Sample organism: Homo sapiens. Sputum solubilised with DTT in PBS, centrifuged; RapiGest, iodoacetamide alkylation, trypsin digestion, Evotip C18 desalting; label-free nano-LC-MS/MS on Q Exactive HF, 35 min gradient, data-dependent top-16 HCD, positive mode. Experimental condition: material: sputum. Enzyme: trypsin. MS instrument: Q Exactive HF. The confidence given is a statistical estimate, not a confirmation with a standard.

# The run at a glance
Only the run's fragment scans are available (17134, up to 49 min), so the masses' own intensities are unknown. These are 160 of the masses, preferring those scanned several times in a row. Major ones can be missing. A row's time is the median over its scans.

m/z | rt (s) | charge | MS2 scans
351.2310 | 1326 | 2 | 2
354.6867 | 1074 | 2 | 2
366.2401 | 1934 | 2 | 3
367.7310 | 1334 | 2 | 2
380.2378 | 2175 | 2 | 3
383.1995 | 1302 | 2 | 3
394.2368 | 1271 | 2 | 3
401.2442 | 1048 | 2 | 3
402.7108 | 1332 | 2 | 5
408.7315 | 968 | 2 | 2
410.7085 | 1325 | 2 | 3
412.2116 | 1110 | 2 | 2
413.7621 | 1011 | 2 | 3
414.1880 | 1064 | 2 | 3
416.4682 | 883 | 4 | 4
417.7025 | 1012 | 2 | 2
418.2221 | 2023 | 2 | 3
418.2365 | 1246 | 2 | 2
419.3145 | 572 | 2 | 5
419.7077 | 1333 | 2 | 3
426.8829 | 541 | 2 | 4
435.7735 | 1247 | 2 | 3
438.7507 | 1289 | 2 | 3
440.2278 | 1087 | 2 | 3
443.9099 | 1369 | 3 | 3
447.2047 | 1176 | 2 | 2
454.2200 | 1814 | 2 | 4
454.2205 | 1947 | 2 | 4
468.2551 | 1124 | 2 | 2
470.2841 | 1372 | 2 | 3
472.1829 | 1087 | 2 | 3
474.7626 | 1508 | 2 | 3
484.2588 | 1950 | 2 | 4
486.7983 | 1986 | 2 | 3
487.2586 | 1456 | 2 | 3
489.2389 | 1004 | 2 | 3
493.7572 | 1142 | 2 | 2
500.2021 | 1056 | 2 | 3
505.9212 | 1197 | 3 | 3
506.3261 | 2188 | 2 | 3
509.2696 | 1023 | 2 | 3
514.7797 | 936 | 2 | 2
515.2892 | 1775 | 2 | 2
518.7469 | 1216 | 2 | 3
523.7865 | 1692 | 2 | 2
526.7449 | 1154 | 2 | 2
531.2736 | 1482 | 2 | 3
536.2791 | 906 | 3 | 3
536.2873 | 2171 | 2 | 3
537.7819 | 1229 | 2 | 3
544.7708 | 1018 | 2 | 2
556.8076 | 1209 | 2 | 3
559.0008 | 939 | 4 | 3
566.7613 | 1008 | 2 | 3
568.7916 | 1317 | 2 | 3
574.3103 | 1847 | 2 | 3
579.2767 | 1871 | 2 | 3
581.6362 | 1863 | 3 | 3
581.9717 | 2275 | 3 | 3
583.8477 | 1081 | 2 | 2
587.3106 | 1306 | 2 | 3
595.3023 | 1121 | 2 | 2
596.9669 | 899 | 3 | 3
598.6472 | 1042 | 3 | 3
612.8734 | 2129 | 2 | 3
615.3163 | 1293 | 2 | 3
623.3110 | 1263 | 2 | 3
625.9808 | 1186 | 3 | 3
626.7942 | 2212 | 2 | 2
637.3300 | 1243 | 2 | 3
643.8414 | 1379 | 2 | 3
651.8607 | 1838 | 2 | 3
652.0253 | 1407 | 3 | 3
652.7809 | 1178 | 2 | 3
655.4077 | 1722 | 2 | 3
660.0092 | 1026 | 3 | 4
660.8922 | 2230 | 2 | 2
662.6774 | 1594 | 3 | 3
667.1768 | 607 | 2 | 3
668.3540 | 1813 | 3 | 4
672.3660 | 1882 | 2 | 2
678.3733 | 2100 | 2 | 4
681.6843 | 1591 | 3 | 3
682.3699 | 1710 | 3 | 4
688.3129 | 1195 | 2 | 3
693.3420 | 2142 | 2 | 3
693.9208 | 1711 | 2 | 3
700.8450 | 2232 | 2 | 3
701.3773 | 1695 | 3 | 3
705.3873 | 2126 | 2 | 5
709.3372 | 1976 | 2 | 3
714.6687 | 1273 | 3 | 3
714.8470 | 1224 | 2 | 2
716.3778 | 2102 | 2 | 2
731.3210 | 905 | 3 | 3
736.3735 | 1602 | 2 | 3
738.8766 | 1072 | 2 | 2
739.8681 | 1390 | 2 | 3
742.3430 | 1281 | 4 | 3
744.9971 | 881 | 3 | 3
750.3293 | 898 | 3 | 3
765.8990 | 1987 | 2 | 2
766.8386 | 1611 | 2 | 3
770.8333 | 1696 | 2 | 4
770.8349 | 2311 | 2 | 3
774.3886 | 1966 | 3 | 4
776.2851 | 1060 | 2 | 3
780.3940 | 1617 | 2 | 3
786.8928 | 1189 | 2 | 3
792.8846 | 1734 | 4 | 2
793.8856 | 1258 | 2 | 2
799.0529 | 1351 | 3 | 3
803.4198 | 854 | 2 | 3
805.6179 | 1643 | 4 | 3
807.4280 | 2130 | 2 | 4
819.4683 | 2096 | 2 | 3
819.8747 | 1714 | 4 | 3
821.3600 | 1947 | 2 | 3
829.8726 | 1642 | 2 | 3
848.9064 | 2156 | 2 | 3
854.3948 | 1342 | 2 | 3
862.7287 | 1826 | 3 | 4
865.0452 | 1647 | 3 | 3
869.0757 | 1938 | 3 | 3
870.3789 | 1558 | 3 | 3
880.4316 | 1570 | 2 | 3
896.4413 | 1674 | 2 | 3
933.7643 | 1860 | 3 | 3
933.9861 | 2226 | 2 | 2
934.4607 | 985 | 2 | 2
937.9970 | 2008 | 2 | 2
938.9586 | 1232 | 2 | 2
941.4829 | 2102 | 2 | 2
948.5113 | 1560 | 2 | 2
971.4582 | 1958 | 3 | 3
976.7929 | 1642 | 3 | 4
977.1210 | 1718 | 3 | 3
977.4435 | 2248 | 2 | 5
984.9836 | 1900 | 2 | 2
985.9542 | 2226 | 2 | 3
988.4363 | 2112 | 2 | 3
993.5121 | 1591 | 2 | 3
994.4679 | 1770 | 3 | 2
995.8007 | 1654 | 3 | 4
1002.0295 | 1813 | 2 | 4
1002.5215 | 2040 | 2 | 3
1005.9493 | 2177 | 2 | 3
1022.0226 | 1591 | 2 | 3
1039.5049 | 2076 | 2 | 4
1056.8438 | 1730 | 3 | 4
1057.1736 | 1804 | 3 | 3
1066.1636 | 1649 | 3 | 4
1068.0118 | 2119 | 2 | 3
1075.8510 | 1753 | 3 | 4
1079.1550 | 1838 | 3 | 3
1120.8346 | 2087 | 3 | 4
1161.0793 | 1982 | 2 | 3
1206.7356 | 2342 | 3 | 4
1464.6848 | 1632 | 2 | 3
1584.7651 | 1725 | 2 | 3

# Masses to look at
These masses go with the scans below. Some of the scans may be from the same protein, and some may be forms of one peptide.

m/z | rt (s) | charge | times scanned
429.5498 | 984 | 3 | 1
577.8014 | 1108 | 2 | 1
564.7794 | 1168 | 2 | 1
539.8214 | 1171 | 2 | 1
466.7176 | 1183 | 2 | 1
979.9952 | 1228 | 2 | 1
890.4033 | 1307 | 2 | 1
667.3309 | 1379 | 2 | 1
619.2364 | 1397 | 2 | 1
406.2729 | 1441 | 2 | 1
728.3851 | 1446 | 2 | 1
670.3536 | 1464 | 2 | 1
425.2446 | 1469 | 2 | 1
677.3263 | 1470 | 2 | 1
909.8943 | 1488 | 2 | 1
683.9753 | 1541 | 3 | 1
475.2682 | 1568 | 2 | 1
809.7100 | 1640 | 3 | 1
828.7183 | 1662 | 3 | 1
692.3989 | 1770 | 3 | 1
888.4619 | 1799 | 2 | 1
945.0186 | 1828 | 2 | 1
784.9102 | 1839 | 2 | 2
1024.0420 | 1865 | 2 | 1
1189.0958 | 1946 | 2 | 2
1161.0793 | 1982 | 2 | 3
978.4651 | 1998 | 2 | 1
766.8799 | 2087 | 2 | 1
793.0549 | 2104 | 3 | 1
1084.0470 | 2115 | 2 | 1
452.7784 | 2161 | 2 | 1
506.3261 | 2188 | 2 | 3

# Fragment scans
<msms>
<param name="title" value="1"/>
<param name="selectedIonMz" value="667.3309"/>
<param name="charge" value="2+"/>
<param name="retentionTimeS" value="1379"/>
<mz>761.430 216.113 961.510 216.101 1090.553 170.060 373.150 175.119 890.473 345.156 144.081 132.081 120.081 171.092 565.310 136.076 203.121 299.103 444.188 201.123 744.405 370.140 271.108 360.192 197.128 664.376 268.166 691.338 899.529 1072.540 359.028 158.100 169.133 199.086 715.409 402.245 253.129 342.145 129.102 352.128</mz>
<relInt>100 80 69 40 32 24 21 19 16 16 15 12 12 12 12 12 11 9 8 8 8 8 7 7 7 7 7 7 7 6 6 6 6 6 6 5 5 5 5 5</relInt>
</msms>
Candidate sequences:
1. (cam)-WEAEPVYVQR | probable
Source protein: Zinc-alpha-2-glycoprotein (AZGP1, P25311)
Peak labels:
136.08,Imm-Y
169.13,internal PV-CO
175.12,y1
197.13,internal PV
216.11,a1
345.16,a2
360.19,internal PVY
373.15,b2
402.25,y3
444.19,b3
565.31,y4
664.38,y5
744.41,y6-NH3
761.43,y6
890.47,y7
961.51,y8
1072.54,y9-H2O
1090.55,y9

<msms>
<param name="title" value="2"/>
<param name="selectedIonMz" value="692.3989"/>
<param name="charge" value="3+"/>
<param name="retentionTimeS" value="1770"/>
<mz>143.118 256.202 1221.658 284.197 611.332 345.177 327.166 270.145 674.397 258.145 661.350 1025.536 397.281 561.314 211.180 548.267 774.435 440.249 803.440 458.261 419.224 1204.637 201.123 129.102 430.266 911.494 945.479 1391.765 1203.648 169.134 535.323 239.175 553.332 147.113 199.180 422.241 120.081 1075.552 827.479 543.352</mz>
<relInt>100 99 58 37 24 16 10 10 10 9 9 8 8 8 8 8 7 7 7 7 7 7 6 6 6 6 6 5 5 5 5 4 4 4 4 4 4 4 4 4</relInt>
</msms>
Candidate sequences:
1. (cam)-LLLSSLGIPVNHLIEGSQK | favoured
Source protein: Secretoglobin family 3A member 1 (SCGB3A1, Q96QR1), if the peptide is right
Peak labels:
129.10,y1-H2O
143.12,a1
147.11,y1
201.12,internal LS
256.20,a2
258.15,y2-NH3
284.20,b2
345.18,y3-NH3
397.28,b3
419.22,y4
548.27,y5
553.33,b5-H2O
561.31,internal PVNHL
611.33,y11++
661.35,y6
674.40,internal PVNHLI
774.44,y7
911.49,y8
1025.54,y9
1203.65,y11-H2O
1204.64,y11-NH3
1221.66,y11
1391.77,y13

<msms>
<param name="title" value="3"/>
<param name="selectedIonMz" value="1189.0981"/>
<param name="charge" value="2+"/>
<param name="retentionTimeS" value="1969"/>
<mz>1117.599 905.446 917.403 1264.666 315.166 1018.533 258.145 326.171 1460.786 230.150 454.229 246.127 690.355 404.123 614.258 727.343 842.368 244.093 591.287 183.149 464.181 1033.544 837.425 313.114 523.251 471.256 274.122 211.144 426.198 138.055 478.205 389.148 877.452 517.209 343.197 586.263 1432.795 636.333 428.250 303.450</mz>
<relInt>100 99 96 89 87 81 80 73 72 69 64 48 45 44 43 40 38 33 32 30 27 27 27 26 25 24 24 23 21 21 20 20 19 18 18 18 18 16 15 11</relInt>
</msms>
Candidate sequences:
1. (cam)-SLGLPENHIVFPVPIDQC(cam)IDG | uncertain
Source protein: Neutrophil gelatinase-associated lipocalin (LCN2, P80188), if the peptide is right
Peak labels:
183.15,internal LP-CO
211.14,internal LP
230.15,a2
244.09,internal EN
246.13,internal C(cam)I-CO
258.15,b2
274.12,internal C(cam)I
315.17,b3
326.17,internal PID
389.15,internal C(cam)ID
404.12,internal DQC(cam)
428.25,b4
454.23,internal LPEN
464.18,y4
478.21,internal PENH
517.21,internal IDQC(cam)
591.29,internal PENHI
614.26,internal PIDQC(cam)
636.33,b6-H2O
690.36,internal PENHIV
727.34,internal PIDQC(cam)I
877.45,a8
905.45,b8
917.40,y8
1018.53,b9
1117.60,b10
1264.67,b11
1432.80,a13
1460.79,b13

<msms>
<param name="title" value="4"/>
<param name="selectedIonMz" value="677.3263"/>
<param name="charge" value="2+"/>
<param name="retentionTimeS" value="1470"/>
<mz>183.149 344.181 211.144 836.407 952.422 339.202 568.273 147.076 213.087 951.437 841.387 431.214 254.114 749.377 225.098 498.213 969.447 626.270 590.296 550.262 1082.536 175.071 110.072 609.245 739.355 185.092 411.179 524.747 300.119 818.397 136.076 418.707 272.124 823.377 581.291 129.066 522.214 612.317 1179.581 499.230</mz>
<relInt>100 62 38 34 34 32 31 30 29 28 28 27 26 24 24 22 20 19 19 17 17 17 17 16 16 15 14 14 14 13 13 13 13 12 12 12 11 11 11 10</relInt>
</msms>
Candidate sequences:
1. SSPLQC(cam)IHSPDL | secure
Source protein: Pulmonary surfactant-associated protein B (SFTPB, P07988)
Peak labels:
110.07,Imm-H
147.08,a2
175.07,b2
183.15,internal PL-CO
185.09,internal SP
211.14,internal PL
213.09,internal PD
225.10,internal HS
254.11,b3-H2O
272.12,b3
300.12,internal SPD
339.20,internal PLQ
344.18,y3
411.18,internal C(cam)IH
431.21,y4
498.21,internal C(cam)IHS
499.23,internal PLQC(cam)
550.26,y5-H2O
568.27,y5
581.29,y10-H2O++
590.30,y10++
612.32,internal PLQC(cam)I
749.38,internal PLQC(cam)IH
823.38,y7-H2O
841.39,y7
951.44,y8-H2O
952.42,y8-NH3
969.45,y8
1082.54,y9
1179.58,y10

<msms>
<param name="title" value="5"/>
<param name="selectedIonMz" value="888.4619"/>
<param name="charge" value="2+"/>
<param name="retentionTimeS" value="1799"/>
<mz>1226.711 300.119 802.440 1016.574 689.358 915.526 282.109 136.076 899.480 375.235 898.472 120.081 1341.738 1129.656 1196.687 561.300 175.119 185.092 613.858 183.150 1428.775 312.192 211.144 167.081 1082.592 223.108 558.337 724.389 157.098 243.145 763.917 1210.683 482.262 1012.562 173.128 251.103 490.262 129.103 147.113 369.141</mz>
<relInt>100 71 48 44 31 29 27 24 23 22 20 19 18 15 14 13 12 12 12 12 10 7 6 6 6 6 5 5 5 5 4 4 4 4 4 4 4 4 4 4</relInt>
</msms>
Candidate sequences:
1. YSPSDPLTLLQADTVR | secure
Source protein: Sulfhydryl oxidase 1 (QSOX1, O00391)
Peak labels:
136.08,Imm-Y
157.10,internal SP-CO
167.08,internal SP-H2O
175.12,y1
183.15,internal PL-CO
185.09,internal SP
211.14,internal PL
223.11,a2
251.10,b2
282.11,internal PSD-H2O
300.12,internal PSD
312.19,internal PLT
375.24,y3
490.26,y4
561.30,y5
613.86,y11++
689.36,y6
802.44,y7
915.53,y8
1016.57,y9
1129.66,y10
1226.71,y11
1341.74,y12
1428.78,y13

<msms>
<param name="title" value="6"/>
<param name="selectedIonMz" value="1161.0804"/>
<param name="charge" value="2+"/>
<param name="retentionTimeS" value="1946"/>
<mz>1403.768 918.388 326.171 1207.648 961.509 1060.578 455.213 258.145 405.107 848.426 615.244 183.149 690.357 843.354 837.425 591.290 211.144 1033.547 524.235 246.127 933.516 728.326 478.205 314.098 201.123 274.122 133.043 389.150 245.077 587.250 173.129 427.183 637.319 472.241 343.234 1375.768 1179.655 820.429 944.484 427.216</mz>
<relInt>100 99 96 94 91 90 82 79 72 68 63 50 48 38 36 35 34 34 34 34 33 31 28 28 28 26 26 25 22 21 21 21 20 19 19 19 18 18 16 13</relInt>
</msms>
Candidate sequences:
1. SLGLPENHIVFPVPIDQ(deam)C(cam)IDG | favoured
Source protein: Neutrophil gelatinase-associated lipocalin (LCN2, P80188), if the peptide is right
Peak labels:
133.04,Imm-C(cam)
173.13,a2
201.12,b2
258.15,b3
326.17,internal PID
389.15,internal C(cam)ID
405.11,internal DQ(deam)C(cam)
455.21,internal PIDQ(deam)
478.21,internal PENH
591.29,internal PENHI
615.24,internal PIDQ(deam)C(cam)
690.36,internal PENHIV
728.33,internal PIDQ(deam)C(cam)I
820.43,a8
848.43,b8
918.39,y8
933.52,a9
944.48,b9-NH3
961.51,b9
1060.58,b10
1179.66,a11
1207.65,b11
1375.77,a13
1403.77,b13

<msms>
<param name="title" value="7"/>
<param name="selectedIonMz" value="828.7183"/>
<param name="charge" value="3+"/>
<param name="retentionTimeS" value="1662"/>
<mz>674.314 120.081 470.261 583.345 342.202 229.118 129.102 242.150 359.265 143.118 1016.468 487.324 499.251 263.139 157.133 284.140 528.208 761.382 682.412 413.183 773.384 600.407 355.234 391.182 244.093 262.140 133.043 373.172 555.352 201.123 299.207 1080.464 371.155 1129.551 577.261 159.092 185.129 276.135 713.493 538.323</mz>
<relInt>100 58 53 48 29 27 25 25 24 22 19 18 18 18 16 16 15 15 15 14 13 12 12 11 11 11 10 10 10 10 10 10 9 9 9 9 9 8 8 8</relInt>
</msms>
Candidate sequences:
1. (cam)-LKEEEFC(cam)SFQINEVPWEDK | favoured
Source protein: Cystatin-D (CST5, P28325), if the peptide is right
Peak labels:
120.08,Imm-F
129.10,y1-H2O
133.04,Imm-C(cam)
143.12,a1
159.09,Imm-W
262.14,y2
299.21,b2
373.17,y3-H2O
391.18,y3
413.18,internal PWE
528.21,internal PWED
577.26,y4
674.31,y5
773.38,y6
1016.47,y8
1080.46,b8
1129.55,y9

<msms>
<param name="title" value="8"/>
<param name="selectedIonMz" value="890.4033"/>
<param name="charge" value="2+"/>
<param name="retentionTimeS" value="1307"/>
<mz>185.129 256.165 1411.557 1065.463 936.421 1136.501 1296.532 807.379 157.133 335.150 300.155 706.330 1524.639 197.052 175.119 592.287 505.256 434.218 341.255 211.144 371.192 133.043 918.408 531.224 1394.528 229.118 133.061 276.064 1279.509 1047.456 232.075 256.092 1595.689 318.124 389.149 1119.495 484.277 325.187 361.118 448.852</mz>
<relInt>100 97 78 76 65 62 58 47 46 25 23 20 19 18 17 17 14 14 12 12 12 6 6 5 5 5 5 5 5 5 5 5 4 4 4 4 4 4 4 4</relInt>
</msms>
Candidate sequences:
1. LAALDC(cam)AEETNSAVC(cam)R | secure
Source protein: Sulfhydryl oxidase 1 (QSOX1, O00391)
Peak labels:
133.04,Imm-C(cam)
157.13,a2
175.12,y1
185.13,b2
229.12,internal LD
232.08,internal C(cam)A
256.17,b3
276.06,internal DC(cam)
300.16,internal ALD
318.12,y2-NH3
335.15,y2
361.12,internal C(cam)AE
371.19,internal AALD
389.15,internal LDC(cam)
434.22,y3
484.28,b5
505.26,y4
592.29,y5
706.33,y6
807.38,y7
918.41,y8-H2O
936.42,y8
1047.46,y9-H2O
1065.46,y9
1136.50,y10
1279.51,y11-NH3
1296.53,y11
1394.53,y12-NH3
1411.56,y12
1524.64,y13
1595.69,y14

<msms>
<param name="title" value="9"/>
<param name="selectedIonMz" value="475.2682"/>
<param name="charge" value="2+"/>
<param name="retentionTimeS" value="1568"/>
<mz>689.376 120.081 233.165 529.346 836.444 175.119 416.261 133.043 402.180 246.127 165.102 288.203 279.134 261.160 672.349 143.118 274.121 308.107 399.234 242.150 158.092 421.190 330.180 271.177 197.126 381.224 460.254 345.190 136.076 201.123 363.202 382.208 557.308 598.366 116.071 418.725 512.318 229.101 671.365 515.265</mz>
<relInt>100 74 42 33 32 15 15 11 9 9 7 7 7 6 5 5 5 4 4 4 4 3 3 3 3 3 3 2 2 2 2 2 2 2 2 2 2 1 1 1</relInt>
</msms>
Candidate sequences:
1. LFC(cam)LQLR | secure
Source protein: Myeloid cell nuclear differentiation antigen (MNDA, P41218)
Peak labels:
120.08,Imm-F
133.04,Imm-C(cam)
158.09,y1-NH3
175.12,y1
233.17,a2
242.15,internal LQ
246.13,internal C(cam)L-CO
261.16,b2
271.18,y2-NH3
274.12,internal C(cam)L
288.20,y2
308.11,internal FC(cam)
345.19,y5++
399.23,y3-NH3
402.18,internal C(cam)LQ
416.26,y3
418.73,y6++
421.19,b3
512.32,y4-NH3
515.27,internal C(cam)LQL
529.35,y4
672.35,y5-NH3
689.38,y5
836.44,y6

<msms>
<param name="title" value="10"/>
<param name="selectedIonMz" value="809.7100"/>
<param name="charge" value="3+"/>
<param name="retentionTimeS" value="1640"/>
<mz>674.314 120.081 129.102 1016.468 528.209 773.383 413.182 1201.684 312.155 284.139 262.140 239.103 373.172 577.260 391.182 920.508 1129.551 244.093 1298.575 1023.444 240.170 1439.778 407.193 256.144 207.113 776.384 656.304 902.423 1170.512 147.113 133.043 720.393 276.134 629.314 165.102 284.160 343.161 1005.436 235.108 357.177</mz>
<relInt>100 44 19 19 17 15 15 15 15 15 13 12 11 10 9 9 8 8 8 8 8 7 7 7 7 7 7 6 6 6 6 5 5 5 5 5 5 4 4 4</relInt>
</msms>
Candidate sequences:
1. LKEEEFC(cam)SFQINEVPWEDK | secure
Source protein: Cystatin-D (CST5, P28325)
Peak labels:
120.08,Imm-F
129.10,y1-H2O
133.04,Imm-C(cam)
147.11,y1
207.11,internal SF-CO
235.11,internal SF
244.09,internal NE
256.14,internal PW-CO
262.14,y2
276.13,internal FQ
284.14,internal PW
343.16,internal NEV
357.18,internal INE
373.17,y3-H2O
391.18,y3
413.18,internal PWE
528.21,internal PWED
577.26,y4
629.31,b5
656.30,y5-H2O
674.31,y5
773.38,y6
776.38,b6
902.42,y7
1005.44,b8-H2O
1016.47,y8
1023.44,b8
1129.55,y9
1170.51,b9
1298.58,b10

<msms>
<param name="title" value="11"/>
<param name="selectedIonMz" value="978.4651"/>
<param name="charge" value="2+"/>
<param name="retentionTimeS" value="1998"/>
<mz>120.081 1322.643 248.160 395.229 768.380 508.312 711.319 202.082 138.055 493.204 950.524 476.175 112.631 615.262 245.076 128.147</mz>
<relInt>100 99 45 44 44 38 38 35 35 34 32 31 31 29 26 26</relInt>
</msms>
Candidate sequences:
1. NSDGFLDEQELEALFTK | probable
Source protein: Nucleobindin-2 (NUCB2, P80303)
Peak labels:
120.08,Imm-F
202.08,b2
245.08,internal DE
248.16,y2
395.23,y3
508.31,y4
950.52,y8
1322.64,y11

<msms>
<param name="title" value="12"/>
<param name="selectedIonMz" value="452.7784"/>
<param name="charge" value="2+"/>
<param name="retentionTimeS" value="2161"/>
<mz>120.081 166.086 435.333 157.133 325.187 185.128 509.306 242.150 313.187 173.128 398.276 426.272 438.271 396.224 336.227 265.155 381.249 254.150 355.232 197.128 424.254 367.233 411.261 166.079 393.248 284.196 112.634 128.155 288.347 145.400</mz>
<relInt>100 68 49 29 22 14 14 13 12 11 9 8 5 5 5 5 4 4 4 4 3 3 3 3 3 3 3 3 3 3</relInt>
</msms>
Candidate sequences:
1. ALLGALTVF | secure
Source protein: Secretoglobin family 3A member 1 (SCGB3A1, Q96QR1)
Peak labels:
120.08,Imm-F
157.13,a2
166.09,y1
185.13,b2
242.15,internal LGA
265.16,y2
284.20,internal LLG
355.23,b4
398.28,a5
426.27,b5

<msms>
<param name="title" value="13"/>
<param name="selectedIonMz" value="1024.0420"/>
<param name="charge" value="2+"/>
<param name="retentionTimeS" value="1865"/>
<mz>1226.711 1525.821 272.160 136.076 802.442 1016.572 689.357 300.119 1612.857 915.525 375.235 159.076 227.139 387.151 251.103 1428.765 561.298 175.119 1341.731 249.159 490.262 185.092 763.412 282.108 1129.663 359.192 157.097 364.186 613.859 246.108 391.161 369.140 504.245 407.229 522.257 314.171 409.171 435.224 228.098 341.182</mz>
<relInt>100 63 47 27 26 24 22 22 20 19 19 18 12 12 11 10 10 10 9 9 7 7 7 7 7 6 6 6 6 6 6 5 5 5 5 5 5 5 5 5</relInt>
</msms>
Against scan 5, this peptide measures about 271.16 Da heavier. The peaks in common include scan 5's y7, y8, y9, y10, y11, y11++, y12 and y13. Moved by the same mass: that scan's b2 to 522.26 (b5 here).
Candidate sequences:
1. SALYSPSDPLTLLQADTVR | secure
Source protein: Sulfhydryl oxidase 1 (QSOX1, O00391)
Peak labels:
136.08,Imm-Y
157.10,internal SP-CO
159.08,b2
175.12,y1
185.09,internal SP
251.10,internal YS
272.16,b3
282.11,internal PSD-H2O
300.12,internal PSD
364.19,internal LYS
375.24,y3
387.15,internal SPSD
407.23,a4
435.22,b4
490.26,y4
504.25,b5-H2O
522.26,b5
561.30,y5
613.86,y11++
689.36,y6
763.41,y14++
802.44,y7
915.53,y8
1016.57,y9
1129.66,y10
1226.71,y11
1341.73,y12
1428.77,y13
1525.82,y14
1612.86,y15

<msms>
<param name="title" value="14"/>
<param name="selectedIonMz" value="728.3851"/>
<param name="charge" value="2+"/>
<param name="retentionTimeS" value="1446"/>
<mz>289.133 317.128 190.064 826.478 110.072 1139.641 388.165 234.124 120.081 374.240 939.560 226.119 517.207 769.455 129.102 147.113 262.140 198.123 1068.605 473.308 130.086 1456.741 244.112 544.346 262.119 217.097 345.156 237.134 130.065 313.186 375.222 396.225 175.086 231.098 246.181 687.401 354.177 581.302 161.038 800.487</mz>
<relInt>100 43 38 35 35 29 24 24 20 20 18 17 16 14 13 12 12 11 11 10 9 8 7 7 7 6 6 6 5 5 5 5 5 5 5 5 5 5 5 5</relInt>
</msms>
Candidate sequences:
1. (cam)-C(cam)VAELGPQAVGAVK | uncertain
Source protein: Secretoglobin family 3A member 1 (SCGB3A1, Q96QR1), if the peptide is right
Peak labels:
129.10,y1-H2O
130.09,y1-NH3
147.11,y1
190.06,a1
198.12,internal PQ-CO
226.12,internal PQ
246.18,y2
289.13,a2
317.13,b2
354.18,internal GPQA
374.24,y4
388.17,b3
396.23,internal LGPQ
473.31,y5
517.21,b4
544.35,y6
769.46,y8
826.48,y9
939.56,y10
1068.61,y11
1139.64,y12

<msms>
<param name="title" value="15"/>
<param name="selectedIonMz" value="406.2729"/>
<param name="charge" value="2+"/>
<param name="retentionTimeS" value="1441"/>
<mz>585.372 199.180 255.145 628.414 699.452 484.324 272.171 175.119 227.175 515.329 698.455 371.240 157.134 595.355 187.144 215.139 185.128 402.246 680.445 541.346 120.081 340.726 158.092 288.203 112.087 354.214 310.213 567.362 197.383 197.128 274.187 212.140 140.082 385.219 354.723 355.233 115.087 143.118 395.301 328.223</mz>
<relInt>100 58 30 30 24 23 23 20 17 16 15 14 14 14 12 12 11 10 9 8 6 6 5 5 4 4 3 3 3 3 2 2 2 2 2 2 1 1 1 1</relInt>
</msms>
Candidate sequences:
1. LLTLVPR | secure
Source protein: Pulmonary surfactant-associated protein B (SFTPB, P07988)
Peak labels:
112.09,Imm-R-NH3
158.09,y1-NH3
175.12,y1
187.14,internal LT-CO
197.13,internal VP
199.18,a2
215.14,internal LT
227.18,b2
255.15,y2-NH3
272.17,y2
310.21,b3-H2O
328.22,b3
340.73,y6-H2O++
354.21,y3-NH3
371.24,y3
484.32,y4
567.36,y5-H2O
585.37,y5
680.45,y6-H2O
698.46,y6

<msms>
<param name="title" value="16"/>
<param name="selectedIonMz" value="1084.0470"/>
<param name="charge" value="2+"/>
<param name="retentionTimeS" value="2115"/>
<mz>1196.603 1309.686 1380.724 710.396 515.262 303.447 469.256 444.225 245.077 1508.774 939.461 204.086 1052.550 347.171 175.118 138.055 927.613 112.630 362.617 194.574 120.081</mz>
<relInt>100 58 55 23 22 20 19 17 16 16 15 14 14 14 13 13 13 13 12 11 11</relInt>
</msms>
Candidate sequences:
1. EDVPAFQALGSLNDLQFFR | secure
Source protein: Zinc-alpha-2-glycoprotein (AZGP1, P25311)
Peak labels:
120.08,Imm-F
175.12,y1
245.08,b2
347.17,internal AFQ
444.23,internal PAFQ
469.26,y3
515.26,internal PAFQA
710.40,y5
939.46,y7
1052.55,y8
1196.60,y10
1309.69,y11
1380.72,y12
1508.77,y13

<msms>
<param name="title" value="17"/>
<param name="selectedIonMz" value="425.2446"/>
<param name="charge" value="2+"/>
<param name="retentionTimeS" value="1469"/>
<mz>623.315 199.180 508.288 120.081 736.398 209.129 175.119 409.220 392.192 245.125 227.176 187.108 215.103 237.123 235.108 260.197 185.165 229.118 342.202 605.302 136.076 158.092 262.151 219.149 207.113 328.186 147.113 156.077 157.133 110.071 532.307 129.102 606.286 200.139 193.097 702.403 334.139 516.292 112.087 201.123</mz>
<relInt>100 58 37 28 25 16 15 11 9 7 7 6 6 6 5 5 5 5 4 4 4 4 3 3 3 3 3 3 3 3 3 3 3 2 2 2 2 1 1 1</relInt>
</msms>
Candidate sequences:
1. IIDVFSR | secure
Source protein: Protein S100-P (S100P, P25815)
Peak labels:
112.09,Imm-R-NH3
120.08,Imm-F
158.09,y1-NH3
175.12,y1
187.11,internal DV-CO
199.18,a2
201.12,internal ID-CO
207.11,internal FS-CO
215.10,internal DV
227.18,b2
229.12,internal ID
235.11,internal FS
245.13,y2-NH3
262.15,y2
328.19,internal IDV
342.20,b3
392.19,y3-NH3
409.22,y3
508.29,y4
605.30,y5-H2O
606.29,y5-NH3
623.32,y5
736.40,y6

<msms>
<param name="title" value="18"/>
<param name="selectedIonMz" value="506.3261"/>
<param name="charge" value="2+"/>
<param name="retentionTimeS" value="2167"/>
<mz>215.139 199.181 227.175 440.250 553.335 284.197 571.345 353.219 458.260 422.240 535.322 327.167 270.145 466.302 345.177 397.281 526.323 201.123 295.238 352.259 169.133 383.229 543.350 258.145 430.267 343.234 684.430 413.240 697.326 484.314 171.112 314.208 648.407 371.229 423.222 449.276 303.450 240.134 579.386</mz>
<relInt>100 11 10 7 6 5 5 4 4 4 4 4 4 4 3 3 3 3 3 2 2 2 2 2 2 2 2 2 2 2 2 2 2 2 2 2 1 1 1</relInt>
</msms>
Candidate sequences:
1. LLLSSLGIPV | uncertain
Source protein: Secretoglobin family 3A member 1 (SCGB3A1, Q96QR1), if the peptide is right
Peak labels:
171.11,internal LG
199.18,a2
201.12,internal LS
215.14,y2
227.18,b2
240.13,internal SLG-H2O
258.15,internal SLG
284.20,internal LGI
314.21,internal LLS
345.18,internal SSLG
371.23,internal SLGI
684.43,b7

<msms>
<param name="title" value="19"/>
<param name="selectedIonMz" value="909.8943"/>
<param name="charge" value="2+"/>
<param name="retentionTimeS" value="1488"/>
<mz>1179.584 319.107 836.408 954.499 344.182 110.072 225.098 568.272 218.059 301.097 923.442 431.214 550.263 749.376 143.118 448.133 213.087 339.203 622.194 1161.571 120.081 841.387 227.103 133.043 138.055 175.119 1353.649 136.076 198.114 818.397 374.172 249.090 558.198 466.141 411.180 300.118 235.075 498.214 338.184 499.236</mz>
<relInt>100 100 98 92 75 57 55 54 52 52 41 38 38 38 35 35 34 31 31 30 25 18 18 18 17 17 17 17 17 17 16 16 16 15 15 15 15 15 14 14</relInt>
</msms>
Compared with scan 4, the neutral mass is about 465.14 Da heavier. The peaks in common include scan 4's y3, y4, y5, y7 and y10.
Candidate sequences:
1. C(cam)GTM(ox)SSPLQC(cam)IHSPDL | secure
Source protein: Pulmonary surfactant-associated protein B (SFTPB, P07988)
Peak labels:
110.07,Imm-H
133.04,a1
213.09,internal PD
218.06,b2
225.10,internal HS
235.08,internal M(ox)S
249.09,internal TM(ox)
300.12,internal SPD
301.10,b3-H2O
319.11,b3
338.18,internal IHS
339.20,internal PLQ
344.18,y3
411.18,internal C(cam)IH
431.21,y4
448.13,b4-H2O
466.14,b4
498.21,internal C(cam)IHS
499.24,internal PLQC(cam)
550.26,y5-H2O
568.27,y5
622.19,b6-H2O
749.38,internal PLQC(cam)IH
841.39,y7
1161.57,y10-H2O
1179.58,y10
1353.65,y12

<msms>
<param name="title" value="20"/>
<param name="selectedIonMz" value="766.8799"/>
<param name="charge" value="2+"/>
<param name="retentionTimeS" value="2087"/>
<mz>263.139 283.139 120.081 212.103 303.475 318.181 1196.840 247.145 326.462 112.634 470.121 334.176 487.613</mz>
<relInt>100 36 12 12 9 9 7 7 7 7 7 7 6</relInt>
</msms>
Candidate sequences:
1. FVAVGDWGGVPNAPF | probable
Source protein: Tartrate-resistant acid phosphatase type 5 (ACP5, P13686)
Peak labels:
120.08,Imm-F
212.10,internal PN
247.15,b2
263.14,y2
283.14,internal PNA
318.18,b3
334.18,y3

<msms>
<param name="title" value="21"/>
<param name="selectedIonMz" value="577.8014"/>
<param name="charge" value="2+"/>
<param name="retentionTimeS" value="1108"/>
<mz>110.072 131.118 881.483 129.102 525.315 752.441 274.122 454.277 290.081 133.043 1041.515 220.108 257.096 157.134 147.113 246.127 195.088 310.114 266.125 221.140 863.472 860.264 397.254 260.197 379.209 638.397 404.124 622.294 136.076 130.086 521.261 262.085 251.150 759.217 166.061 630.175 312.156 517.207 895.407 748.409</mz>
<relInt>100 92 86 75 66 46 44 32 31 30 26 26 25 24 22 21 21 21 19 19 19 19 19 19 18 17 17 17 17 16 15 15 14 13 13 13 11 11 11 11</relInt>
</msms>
Candidate sequences:
1. LC(cam)ENIAGHLK | secure
Source protein: Catalase (CAT, P04040)
Peak labels:
110.07,Imm-H
129.10,y1-H2O
130.09,y1-NH3
133.04,Imm-C(cam)
147.11,y1
195.09,internal GH
246.13,a2
251.15,internal HL
260.20,y2
262.09,internal C(cam)E-CO
266.13,internal AGH
274.12,b2
290.08,internal C(cam)E
379.21,internal IAGH
397.25,y3
404.12,internal C(cam)EN
454.28,y4
517.21,b4
521.26,y9++
525.32,y5
638.40,y6
752.44,y7
863.47,y8-H2O
881.48,y8
895.41,b8
1041.52,y9

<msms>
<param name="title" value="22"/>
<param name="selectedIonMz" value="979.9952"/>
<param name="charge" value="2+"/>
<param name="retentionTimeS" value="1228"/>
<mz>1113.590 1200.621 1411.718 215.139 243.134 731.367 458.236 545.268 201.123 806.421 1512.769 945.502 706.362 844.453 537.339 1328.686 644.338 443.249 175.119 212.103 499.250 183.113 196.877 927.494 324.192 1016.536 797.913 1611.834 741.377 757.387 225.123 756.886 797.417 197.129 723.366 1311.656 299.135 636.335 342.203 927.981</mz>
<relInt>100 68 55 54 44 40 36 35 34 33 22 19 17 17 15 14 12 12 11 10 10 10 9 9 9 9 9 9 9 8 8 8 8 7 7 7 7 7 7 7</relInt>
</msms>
Candidate sequences:
1. GEIVMTQSPATLSVSPGER | secure
Source protein: Immunoglobulin kappa variable 3D-15 (IGKV3D-15, A0A087WSY6) (or a close relative)
Peak labels:
175.12,y1
183.11,internal LS-H2O
197.13,internal TL-H2O
201.12,internal LS
215.14,internal TL
225.12,internal EI-H2O
243.13,internal EI
324.19,internal EIV-H2O
342.20,internal EIV
458.24,y4
545.27,y5
644.34,y6
706.36,y14-H2O++
731.37,y7
844.45,y8
927.49,y9-H2O
945.50,y9
1016.54,y10
1113.59,y11
1200.62,y12
1311.66,y13-NH3
1328.69,y13
1411.72,y14-H2O

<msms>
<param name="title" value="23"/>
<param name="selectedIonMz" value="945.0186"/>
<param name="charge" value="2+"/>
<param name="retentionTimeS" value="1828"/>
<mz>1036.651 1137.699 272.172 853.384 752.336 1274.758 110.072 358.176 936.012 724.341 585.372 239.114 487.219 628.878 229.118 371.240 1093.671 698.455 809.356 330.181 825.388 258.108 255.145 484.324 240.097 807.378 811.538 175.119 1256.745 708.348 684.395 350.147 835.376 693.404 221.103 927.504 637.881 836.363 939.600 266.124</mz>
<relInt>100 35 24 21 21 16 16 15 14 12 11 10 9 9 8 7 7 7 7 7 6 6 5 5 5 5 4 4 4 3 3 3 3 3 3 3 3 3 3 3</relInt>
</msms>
Compared with scan 15, the neutral mass is about 1077.49 Da heavier. Recurring here: scan 15's y1, y2, y3, y4, y5 and y6.
Candidate sequences:
1. (pyro)-QFVEQHTPQLLTLVPR | secure
Source protein: Pulmonary surfactant-associated protein B (SFTPB, P07988)
Peak labels:
110.07,Imm-H
175.12,y1
221.10,internal HT-H2O
229.12,internal VE
239.11,internal HT
240.10,internal EQ-H2O
255.15,y2-NH3
258.11,internal EQ
266.12,internal QH
272.17,y2
330.18,a3
358.18,b3
371.24,y3
484.32,y4
487.22,b4
585.37,y5
628.88,y11-H2O++
637.88,y11++
693.40,y12-NH3++
698.46,y6
724.34,a6
752.34,b6
811.54,y7
825.39,a7
835.38,b7-H2O
836.36,b7-NH3
853.38,b7
936.01,prec-H2O++
939.60,y8
1036.65,y9
1137.70,y10
1256.75,y11-H2O
1274.76,y11

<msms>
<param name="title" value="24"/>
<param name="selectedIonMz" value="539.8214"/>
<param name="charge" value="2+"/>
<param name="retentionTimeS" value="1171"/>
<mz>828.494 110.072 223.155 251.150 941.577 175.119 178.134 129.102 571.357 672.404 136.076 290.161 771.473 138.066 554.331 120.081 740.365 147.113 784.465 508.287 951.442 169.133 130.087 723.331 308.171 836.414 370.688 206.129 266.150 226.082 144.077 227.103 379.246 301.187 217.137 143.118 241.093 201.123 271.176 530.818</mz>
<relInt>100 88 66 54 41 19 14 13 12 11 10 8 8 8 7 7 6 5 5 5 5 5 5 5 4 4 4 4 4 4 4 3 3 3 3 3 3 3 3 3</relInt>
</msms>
Candidate sequences:
1. HLGVTPSVIR | secure
Source protein: Tripeptidyl-peptidase 1 (TPP1, O14773)
Peak labels:
110.07,Imm-H
175.12,y1
201.12,internal VT
223.16,a2
251.15,b2
271.18,y2-NH3
290.16,b3-H2O
308.17,b3
508.29,b5
530.82,prec-H2O++
554.33,y5-NH3
571.36,y5
672.40,y6
771.47,y7
828.49,y8
941.58,y9

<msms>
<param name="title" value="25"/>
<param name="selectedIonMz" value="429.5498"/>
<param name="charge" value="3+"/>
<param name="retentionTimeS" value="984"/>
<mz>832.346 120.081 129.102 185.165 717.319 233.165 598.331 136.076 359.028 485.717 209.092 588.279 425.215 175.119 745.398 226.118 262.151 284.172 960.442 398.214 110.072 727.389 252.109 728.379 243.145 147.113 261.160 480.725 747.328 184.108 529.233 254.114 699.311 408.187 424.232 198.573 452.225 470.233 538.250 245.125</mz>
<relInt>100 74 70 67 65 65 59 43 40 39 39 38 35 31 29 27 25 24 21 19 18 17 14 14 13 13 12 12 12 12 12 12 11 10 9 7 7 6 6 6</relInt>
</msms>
Candidate sequences:
1. VINKDEYYSR | secure
Source protein: Cystatin-D (CST5, P28325)
Peak labels:
136.08,Imm-Y
175.12,y1
185.17,a2
243.15,internal NK
245.13,y2-NH3
262.15,y2
408.19,y3-NH3
425.22,y3
480.73,y7++
529.23,y8-NH3++
588.28,y4
699.31,y5-H2O
717.32,y5
832.35,y6
960.44,y7

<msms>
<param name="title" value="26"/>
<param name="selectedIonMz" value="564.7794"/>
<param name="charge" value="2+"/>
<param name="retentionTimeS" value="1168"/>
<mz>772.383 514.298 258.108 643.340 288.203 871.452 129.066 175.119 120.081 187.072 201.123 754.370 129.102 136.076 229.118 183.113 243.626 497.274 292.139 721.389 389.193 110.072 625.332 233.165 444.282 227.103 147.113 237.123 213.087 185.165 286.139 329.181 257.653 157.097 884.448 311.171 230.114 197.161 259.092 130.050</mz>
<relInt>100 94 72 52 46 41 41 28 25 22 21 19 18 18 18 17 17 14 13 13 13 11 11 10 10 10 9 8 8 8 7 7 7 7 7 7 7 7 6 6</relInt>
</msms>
Candidate sequences:
1. AGEVQ(deam)EPELR | secure
Source protein: Zinc-alpha-2-glycoprotein (AZGP1, P25311)
Peak labels:
129.07,b2
175.12,y1
187.07,internal GE
201.12,internal EV-CO
227.10,internal EP
229.12,internal EV
230.11,a3
258.11,b3
259.09,internal Q(deam)E
286.14,internal GEV
288.20,y2
497.27,y4-NH3
514.30,y4
625.33,y5-H2O
643.34,y5
754.37,y6-H2O
772.38,y6
871.45,y7

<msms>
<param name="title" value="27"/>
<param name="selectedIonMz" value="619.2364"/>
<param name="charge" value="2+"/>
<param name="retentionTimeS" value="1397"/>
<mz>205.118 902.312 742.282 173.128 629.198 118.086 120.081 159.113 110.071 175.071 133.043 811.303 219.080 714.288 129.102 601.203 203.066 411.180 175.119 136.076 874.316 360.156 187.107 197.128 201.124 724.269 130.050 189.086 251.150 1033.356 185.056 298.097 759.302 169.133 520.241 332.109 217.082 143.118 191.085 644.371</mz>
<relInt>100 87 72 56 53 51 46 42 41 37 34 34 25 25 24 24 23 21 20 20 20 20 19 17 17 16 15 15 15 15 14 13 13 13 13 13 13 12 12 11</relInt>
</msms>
Candidate sequences:
1. DSEC(cam)HLC(cam)MSV | secure
Source protein: Pulmonary surfactant-associated protein B (SFTPB, P07988)
Peak labels:
110.07,Imm-H
118.09,y1
133.04,Imm-C(cam)
175.07,a2
185.06,b2-H2O
187.11,y2-H2O
189.09,internal SE-CO
191.09,internal MS-CO
203.07,b2
205.12,y2
217.08,internal SE
219.08,internal MS
251.15,internal HL
298.10,internal C(cam)H
332.11,b3
411.18,internal C(cam)HL
601.20,a5
629.20,b5
714.29,a6
724.27,b6-H2O
742.28,b6
874.32,a7
902.31,b7
1033.36,b8

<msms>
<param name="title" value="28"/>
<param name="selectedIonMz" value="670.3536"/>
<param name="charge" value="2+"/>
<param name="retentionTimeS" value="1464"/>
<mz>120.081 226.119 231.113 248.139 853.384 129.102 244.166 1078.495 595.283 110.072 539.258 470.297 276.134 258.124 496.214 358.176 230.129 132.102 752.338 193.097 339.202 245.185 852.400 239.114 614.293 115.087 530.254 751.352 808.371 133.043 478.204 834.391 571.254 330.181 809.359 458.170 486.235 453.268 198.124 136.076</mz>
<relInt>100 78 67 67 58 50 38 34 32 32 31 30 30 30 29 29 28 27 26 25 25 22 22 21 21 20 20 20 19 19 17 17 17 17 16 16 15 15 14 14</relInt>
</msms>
Candidate sequences:
1. QFVEQHTPQLL | probable
Source protein: Pulmonary surfactant-associated protein B (SFTPB, P07988)
Peak labels:
110.07,Imm-H
120.08,Imm-F
132.10,y1
198.12,internal PQ-CO
226.12,internal PQ
239.11,internal HT
245.19,y2
248.14,a2
258.12,b2-H2O
276.13,b2
339.20,internal PQL
358.18,b3-NH3
453.27,y4-NH3
470.30,y4
486.24,b4-H2O
496.21,internal EQHT
539.26,b9-H2O++
614.29,b5-H2O
751.35,b6-H2O
752.34,b6-NH3
852.40,b7-H2O
853.38,b7-NH3
1078.50,b9-NH3

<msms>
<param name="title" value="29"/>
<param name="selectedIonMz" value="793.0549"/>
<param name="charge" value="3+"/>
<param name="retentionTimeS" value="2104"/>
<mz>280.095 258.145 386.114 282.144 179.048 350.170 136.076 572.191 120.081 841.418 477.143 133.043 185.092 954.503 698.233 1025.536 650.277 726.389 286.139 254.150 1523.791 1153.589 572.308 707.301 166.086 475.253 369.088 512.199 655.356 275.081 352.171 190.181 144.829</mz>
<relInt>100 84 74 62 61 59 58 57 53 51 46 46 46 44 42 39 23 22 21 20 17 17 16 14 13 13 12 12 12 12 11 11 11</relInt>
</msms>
Candidate sequences:
1. (cam)-DISNYGFPSSVQAIDAAVFYR | uncertain
2. D(cam)ISNYGFPSSVQAIDAAVFYR | outside chance
Source protein: Neutrophil collagenase (MMP8, P22894), if the peptide is right
Peak labels for the first candidate:
120.08,Imm-F
136.08,Imm-Y
258.15,a2
286.14,b2
650.28,b5
655.36,y5
707.30,b6
726.39,y6
841.42,y7
954.50,y8
1025.54,y9
1153.59,y10
1523.79,y14

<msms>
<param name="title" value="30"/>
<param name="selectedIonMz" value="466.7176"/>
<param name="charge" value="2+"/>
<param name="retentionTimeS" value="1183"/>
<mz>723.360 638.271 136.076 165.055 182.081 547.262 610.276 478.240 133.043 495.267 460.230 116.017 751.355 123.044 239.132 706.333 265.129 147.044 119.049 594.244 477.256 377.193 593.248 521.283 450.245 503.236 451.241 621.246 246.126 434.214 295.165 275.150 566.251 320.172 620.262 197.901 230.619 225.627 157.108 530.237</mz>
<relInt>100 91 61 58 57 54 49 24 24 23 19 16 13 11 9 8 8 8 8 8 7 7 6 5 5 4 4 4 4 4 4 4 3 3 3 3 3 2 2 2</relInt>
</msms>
Candidate sequences:
1. RYGTC(cam)IY | secure
Source protein: Neutrophil defensin 3 (DEFA3, P59666) (or a close relative)
Peak labels:
133.04,Imm-C(cam)
136.08,Imm-Y
182.08,y1
230.62,b4-H2O++
295.17,y2
320.17,b2
377.19,b3
450.25,a4
460.23,b4-H2O
478.24,b4
610.28,a5
620.26,b5-H2O
621.25,b5-NH3
638.27,b5
723.36,a6
751.36,b6

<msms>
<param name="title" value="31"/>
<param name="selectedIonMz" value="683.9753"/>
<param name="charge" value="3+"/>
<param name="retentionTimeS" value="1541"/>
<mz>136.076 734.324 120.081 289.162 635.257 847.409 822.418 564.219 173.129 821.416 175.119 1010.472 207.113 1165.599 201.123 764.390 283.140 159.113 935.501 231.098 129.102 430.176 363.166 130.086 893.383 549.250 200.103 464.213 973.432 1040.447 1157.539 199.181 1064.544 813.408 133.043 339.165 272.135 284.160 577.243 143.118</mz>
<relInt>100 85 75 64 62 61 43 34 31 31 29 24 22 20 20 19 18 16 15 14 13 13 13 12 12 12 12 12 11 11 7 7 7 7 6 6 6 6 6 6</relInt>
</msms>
Candidate sequences:
1. YAQTPANM(ox)FYIVAC(cam)DNR | secure
Source protein: Non-secretory ribonuclease (RNASE2, P10153)
Peak labels:
120.08,Imm-F
133.04,Imm-C(cam)
136.08,Imm-Y
175.12,y1
200.10,internal AQ
207.11,a2
272.14,y2-NH3
283.14,internal PAN
289.16,y2
363.17,b3
430.18,internal PANM(ox)
464.21,b4
564.22,y4
577.24,internal PANM(ox)F
635.26,y5
734.32,y6
847.41,y7
893.38,b8
1010.47,y8
1040.45,b9
1157.54,y9

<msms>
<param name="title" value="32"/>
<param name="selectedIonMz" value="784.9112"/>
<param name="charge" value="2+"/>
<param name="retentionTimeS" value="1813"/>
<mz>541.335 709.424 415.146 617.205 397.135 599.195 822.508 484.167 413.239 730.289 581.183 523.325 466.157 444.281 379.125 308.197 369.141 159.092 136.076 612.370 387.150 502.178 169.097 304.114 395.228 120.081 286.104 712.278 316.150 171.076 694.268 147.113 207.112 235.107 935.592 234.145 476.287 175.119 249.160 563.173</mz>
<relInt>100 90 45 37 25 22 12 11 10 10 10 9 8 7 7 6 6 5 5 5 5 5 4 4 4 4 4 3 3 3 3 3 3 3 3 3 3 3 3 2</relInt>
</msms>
Candidate sequences:
1. QDSTSDLIPAPPLSK | secure
Source protein: Neutrophil gelatinase-associated lipocalin (LCN2, P80188)
Peak labels:
147.11,y1
169.10,internal PA
234.15,y2
286.10,internal DST-H2O
304.11,internal DST
308.20,internal PPL
316.15,internal SDL
395.23,internal PPLS
415.15,b4-NH3
444.28,y4
476.29,internal PAPPL
502.18,b5-NH3
523.33,y5-H2O
541.34,y5
612.37,y6
617.21,b6-NH3
709.42,y7
730.29,b7-NH3
822.51,y8
935.59,y9

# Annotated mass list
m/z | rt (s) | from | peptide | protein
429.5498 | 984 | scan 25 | VINKDEYYSR | CST5
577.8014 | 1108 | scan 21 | LC(cam)ENIAGHLK | CAT
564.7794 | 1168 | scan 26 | AGEVQ(deam)EPELR | AZGP1
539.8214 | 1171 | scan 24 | HLGVTPSVIR | TPP1
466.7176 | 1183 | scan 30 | RYGTC(cam)IY | DEFA3 (or a close relative)
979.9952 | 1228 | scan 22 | GEIVMTQSPATLSVSPGER | IGKV3D-15 (or a close relative)
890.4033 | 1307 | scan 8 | LAALDC(cam)AEETNSAVC(cam)R | QSOX1
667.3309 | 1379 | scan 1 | (cam)-WEAEPVYVQR | AZGP1
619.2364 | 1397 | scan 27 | DSEC(cam)HLC(cam)MSV | SFTPB
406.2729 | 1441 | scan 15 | LLTLVPR | SFTPB
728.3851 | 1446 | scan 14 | (cam)-C(cam)VAELGPQAVGAVK (uncertain) | SCGB3A1, if the peptide is right
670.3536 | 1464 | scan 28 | QFVEQHTPQLL | SFTPB
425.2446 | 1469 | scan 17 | IIDVFSR | S100P
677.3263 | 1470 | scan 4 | SSPLQC(cam)IHSPDL | SFTPB
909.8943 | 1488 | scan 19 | C(cam)GTM(ox)SSPLQC(cam)IHSPDL | SFTPB
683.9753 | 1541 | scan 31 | YAQTPANM(ox)FYIVAC(cam)DNR | RNASE2
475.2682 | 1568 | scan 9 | LFC(cam)LQLR | MNDA
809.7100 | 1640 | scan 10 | LKEEEFC(cam)SFQINEVPWEDK | CST5
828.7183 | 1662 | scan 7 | (cam)-LKEEEFC(cam)SFQINEVPWEDK (uncertain) | CST5, if the peptide is right
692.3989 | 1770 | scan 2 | (cam)-LLLSSLGIPVNHLIEGSQK (uncertain) | SCGB3A1, if the peptide is right
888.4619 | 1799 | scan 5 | YSPSDPLTLLQADTVR | QSOX1
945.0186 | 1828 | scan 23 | (pyro)-QFVEQHTPQLLTLVPR | SFTPB
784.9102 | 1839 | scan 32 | QDSTSDLIPAPPLSK | LCN2
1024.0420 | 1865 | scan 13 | SALYSPSDPLTLLQADTVR | QSOX1
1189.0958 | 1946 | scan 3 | (cam)-SLGLPENHIVFPVPIDQC(cam)IDG (only a guess) | LCN2, if the peptide is right
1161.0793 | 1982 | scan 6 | SLGLPENHIVFPVPIDQ(deam)C(cam)IDG (uncertain) | LCN2, if the peptide is right
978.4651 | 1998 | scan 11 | NSDGFLDEQELEALFTK | NUCB2
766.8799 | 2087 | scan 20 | FVAVGDWGGVPNAPF | ACP5
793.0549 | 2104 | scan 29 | (cam)-DISNYGFPSSVQAIDAAVFYR (uncertain) | MMP8, if the peptide is right
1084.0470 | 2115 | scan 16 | EDVPAFQALGSLNDLQFFR | AZGP1
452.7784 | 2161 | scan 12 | ALLGALTVF | SCGB3A1
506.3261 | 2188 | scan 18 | LLLSSLGIPV (only a guess) | SCGB3A1, if the peptide is right

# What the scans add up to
- Scans 1, 16 and 26: 3 peptides of Zinc-alpha-2-glycoprotein (AZGP1, P25311). These scans cover residues 42-60, 168-177 and 242-251 of its 298 residues.
- Scans 4, 15, 19, 23, 27 and 28: 6 peptides of Pulmonary surfactant-associated protein B (SFTPB, P07988). These scans cover residues 296-305, 337-352 and 366-381 of its 381 residues.
- Scans 5, 8 and 13: 3 peptides of Sulfhydryl oxidase 1 (QSOX1, O00391). These scans cover residues 33-51 and 96-111 of its 747 residues.
- Scans 10 and 25: 2 peptides of Cystatin-D (CST5, P28325). These scans cover residues 58-67 and 113-131 of its 142 residues. Scan 7 may belong here too.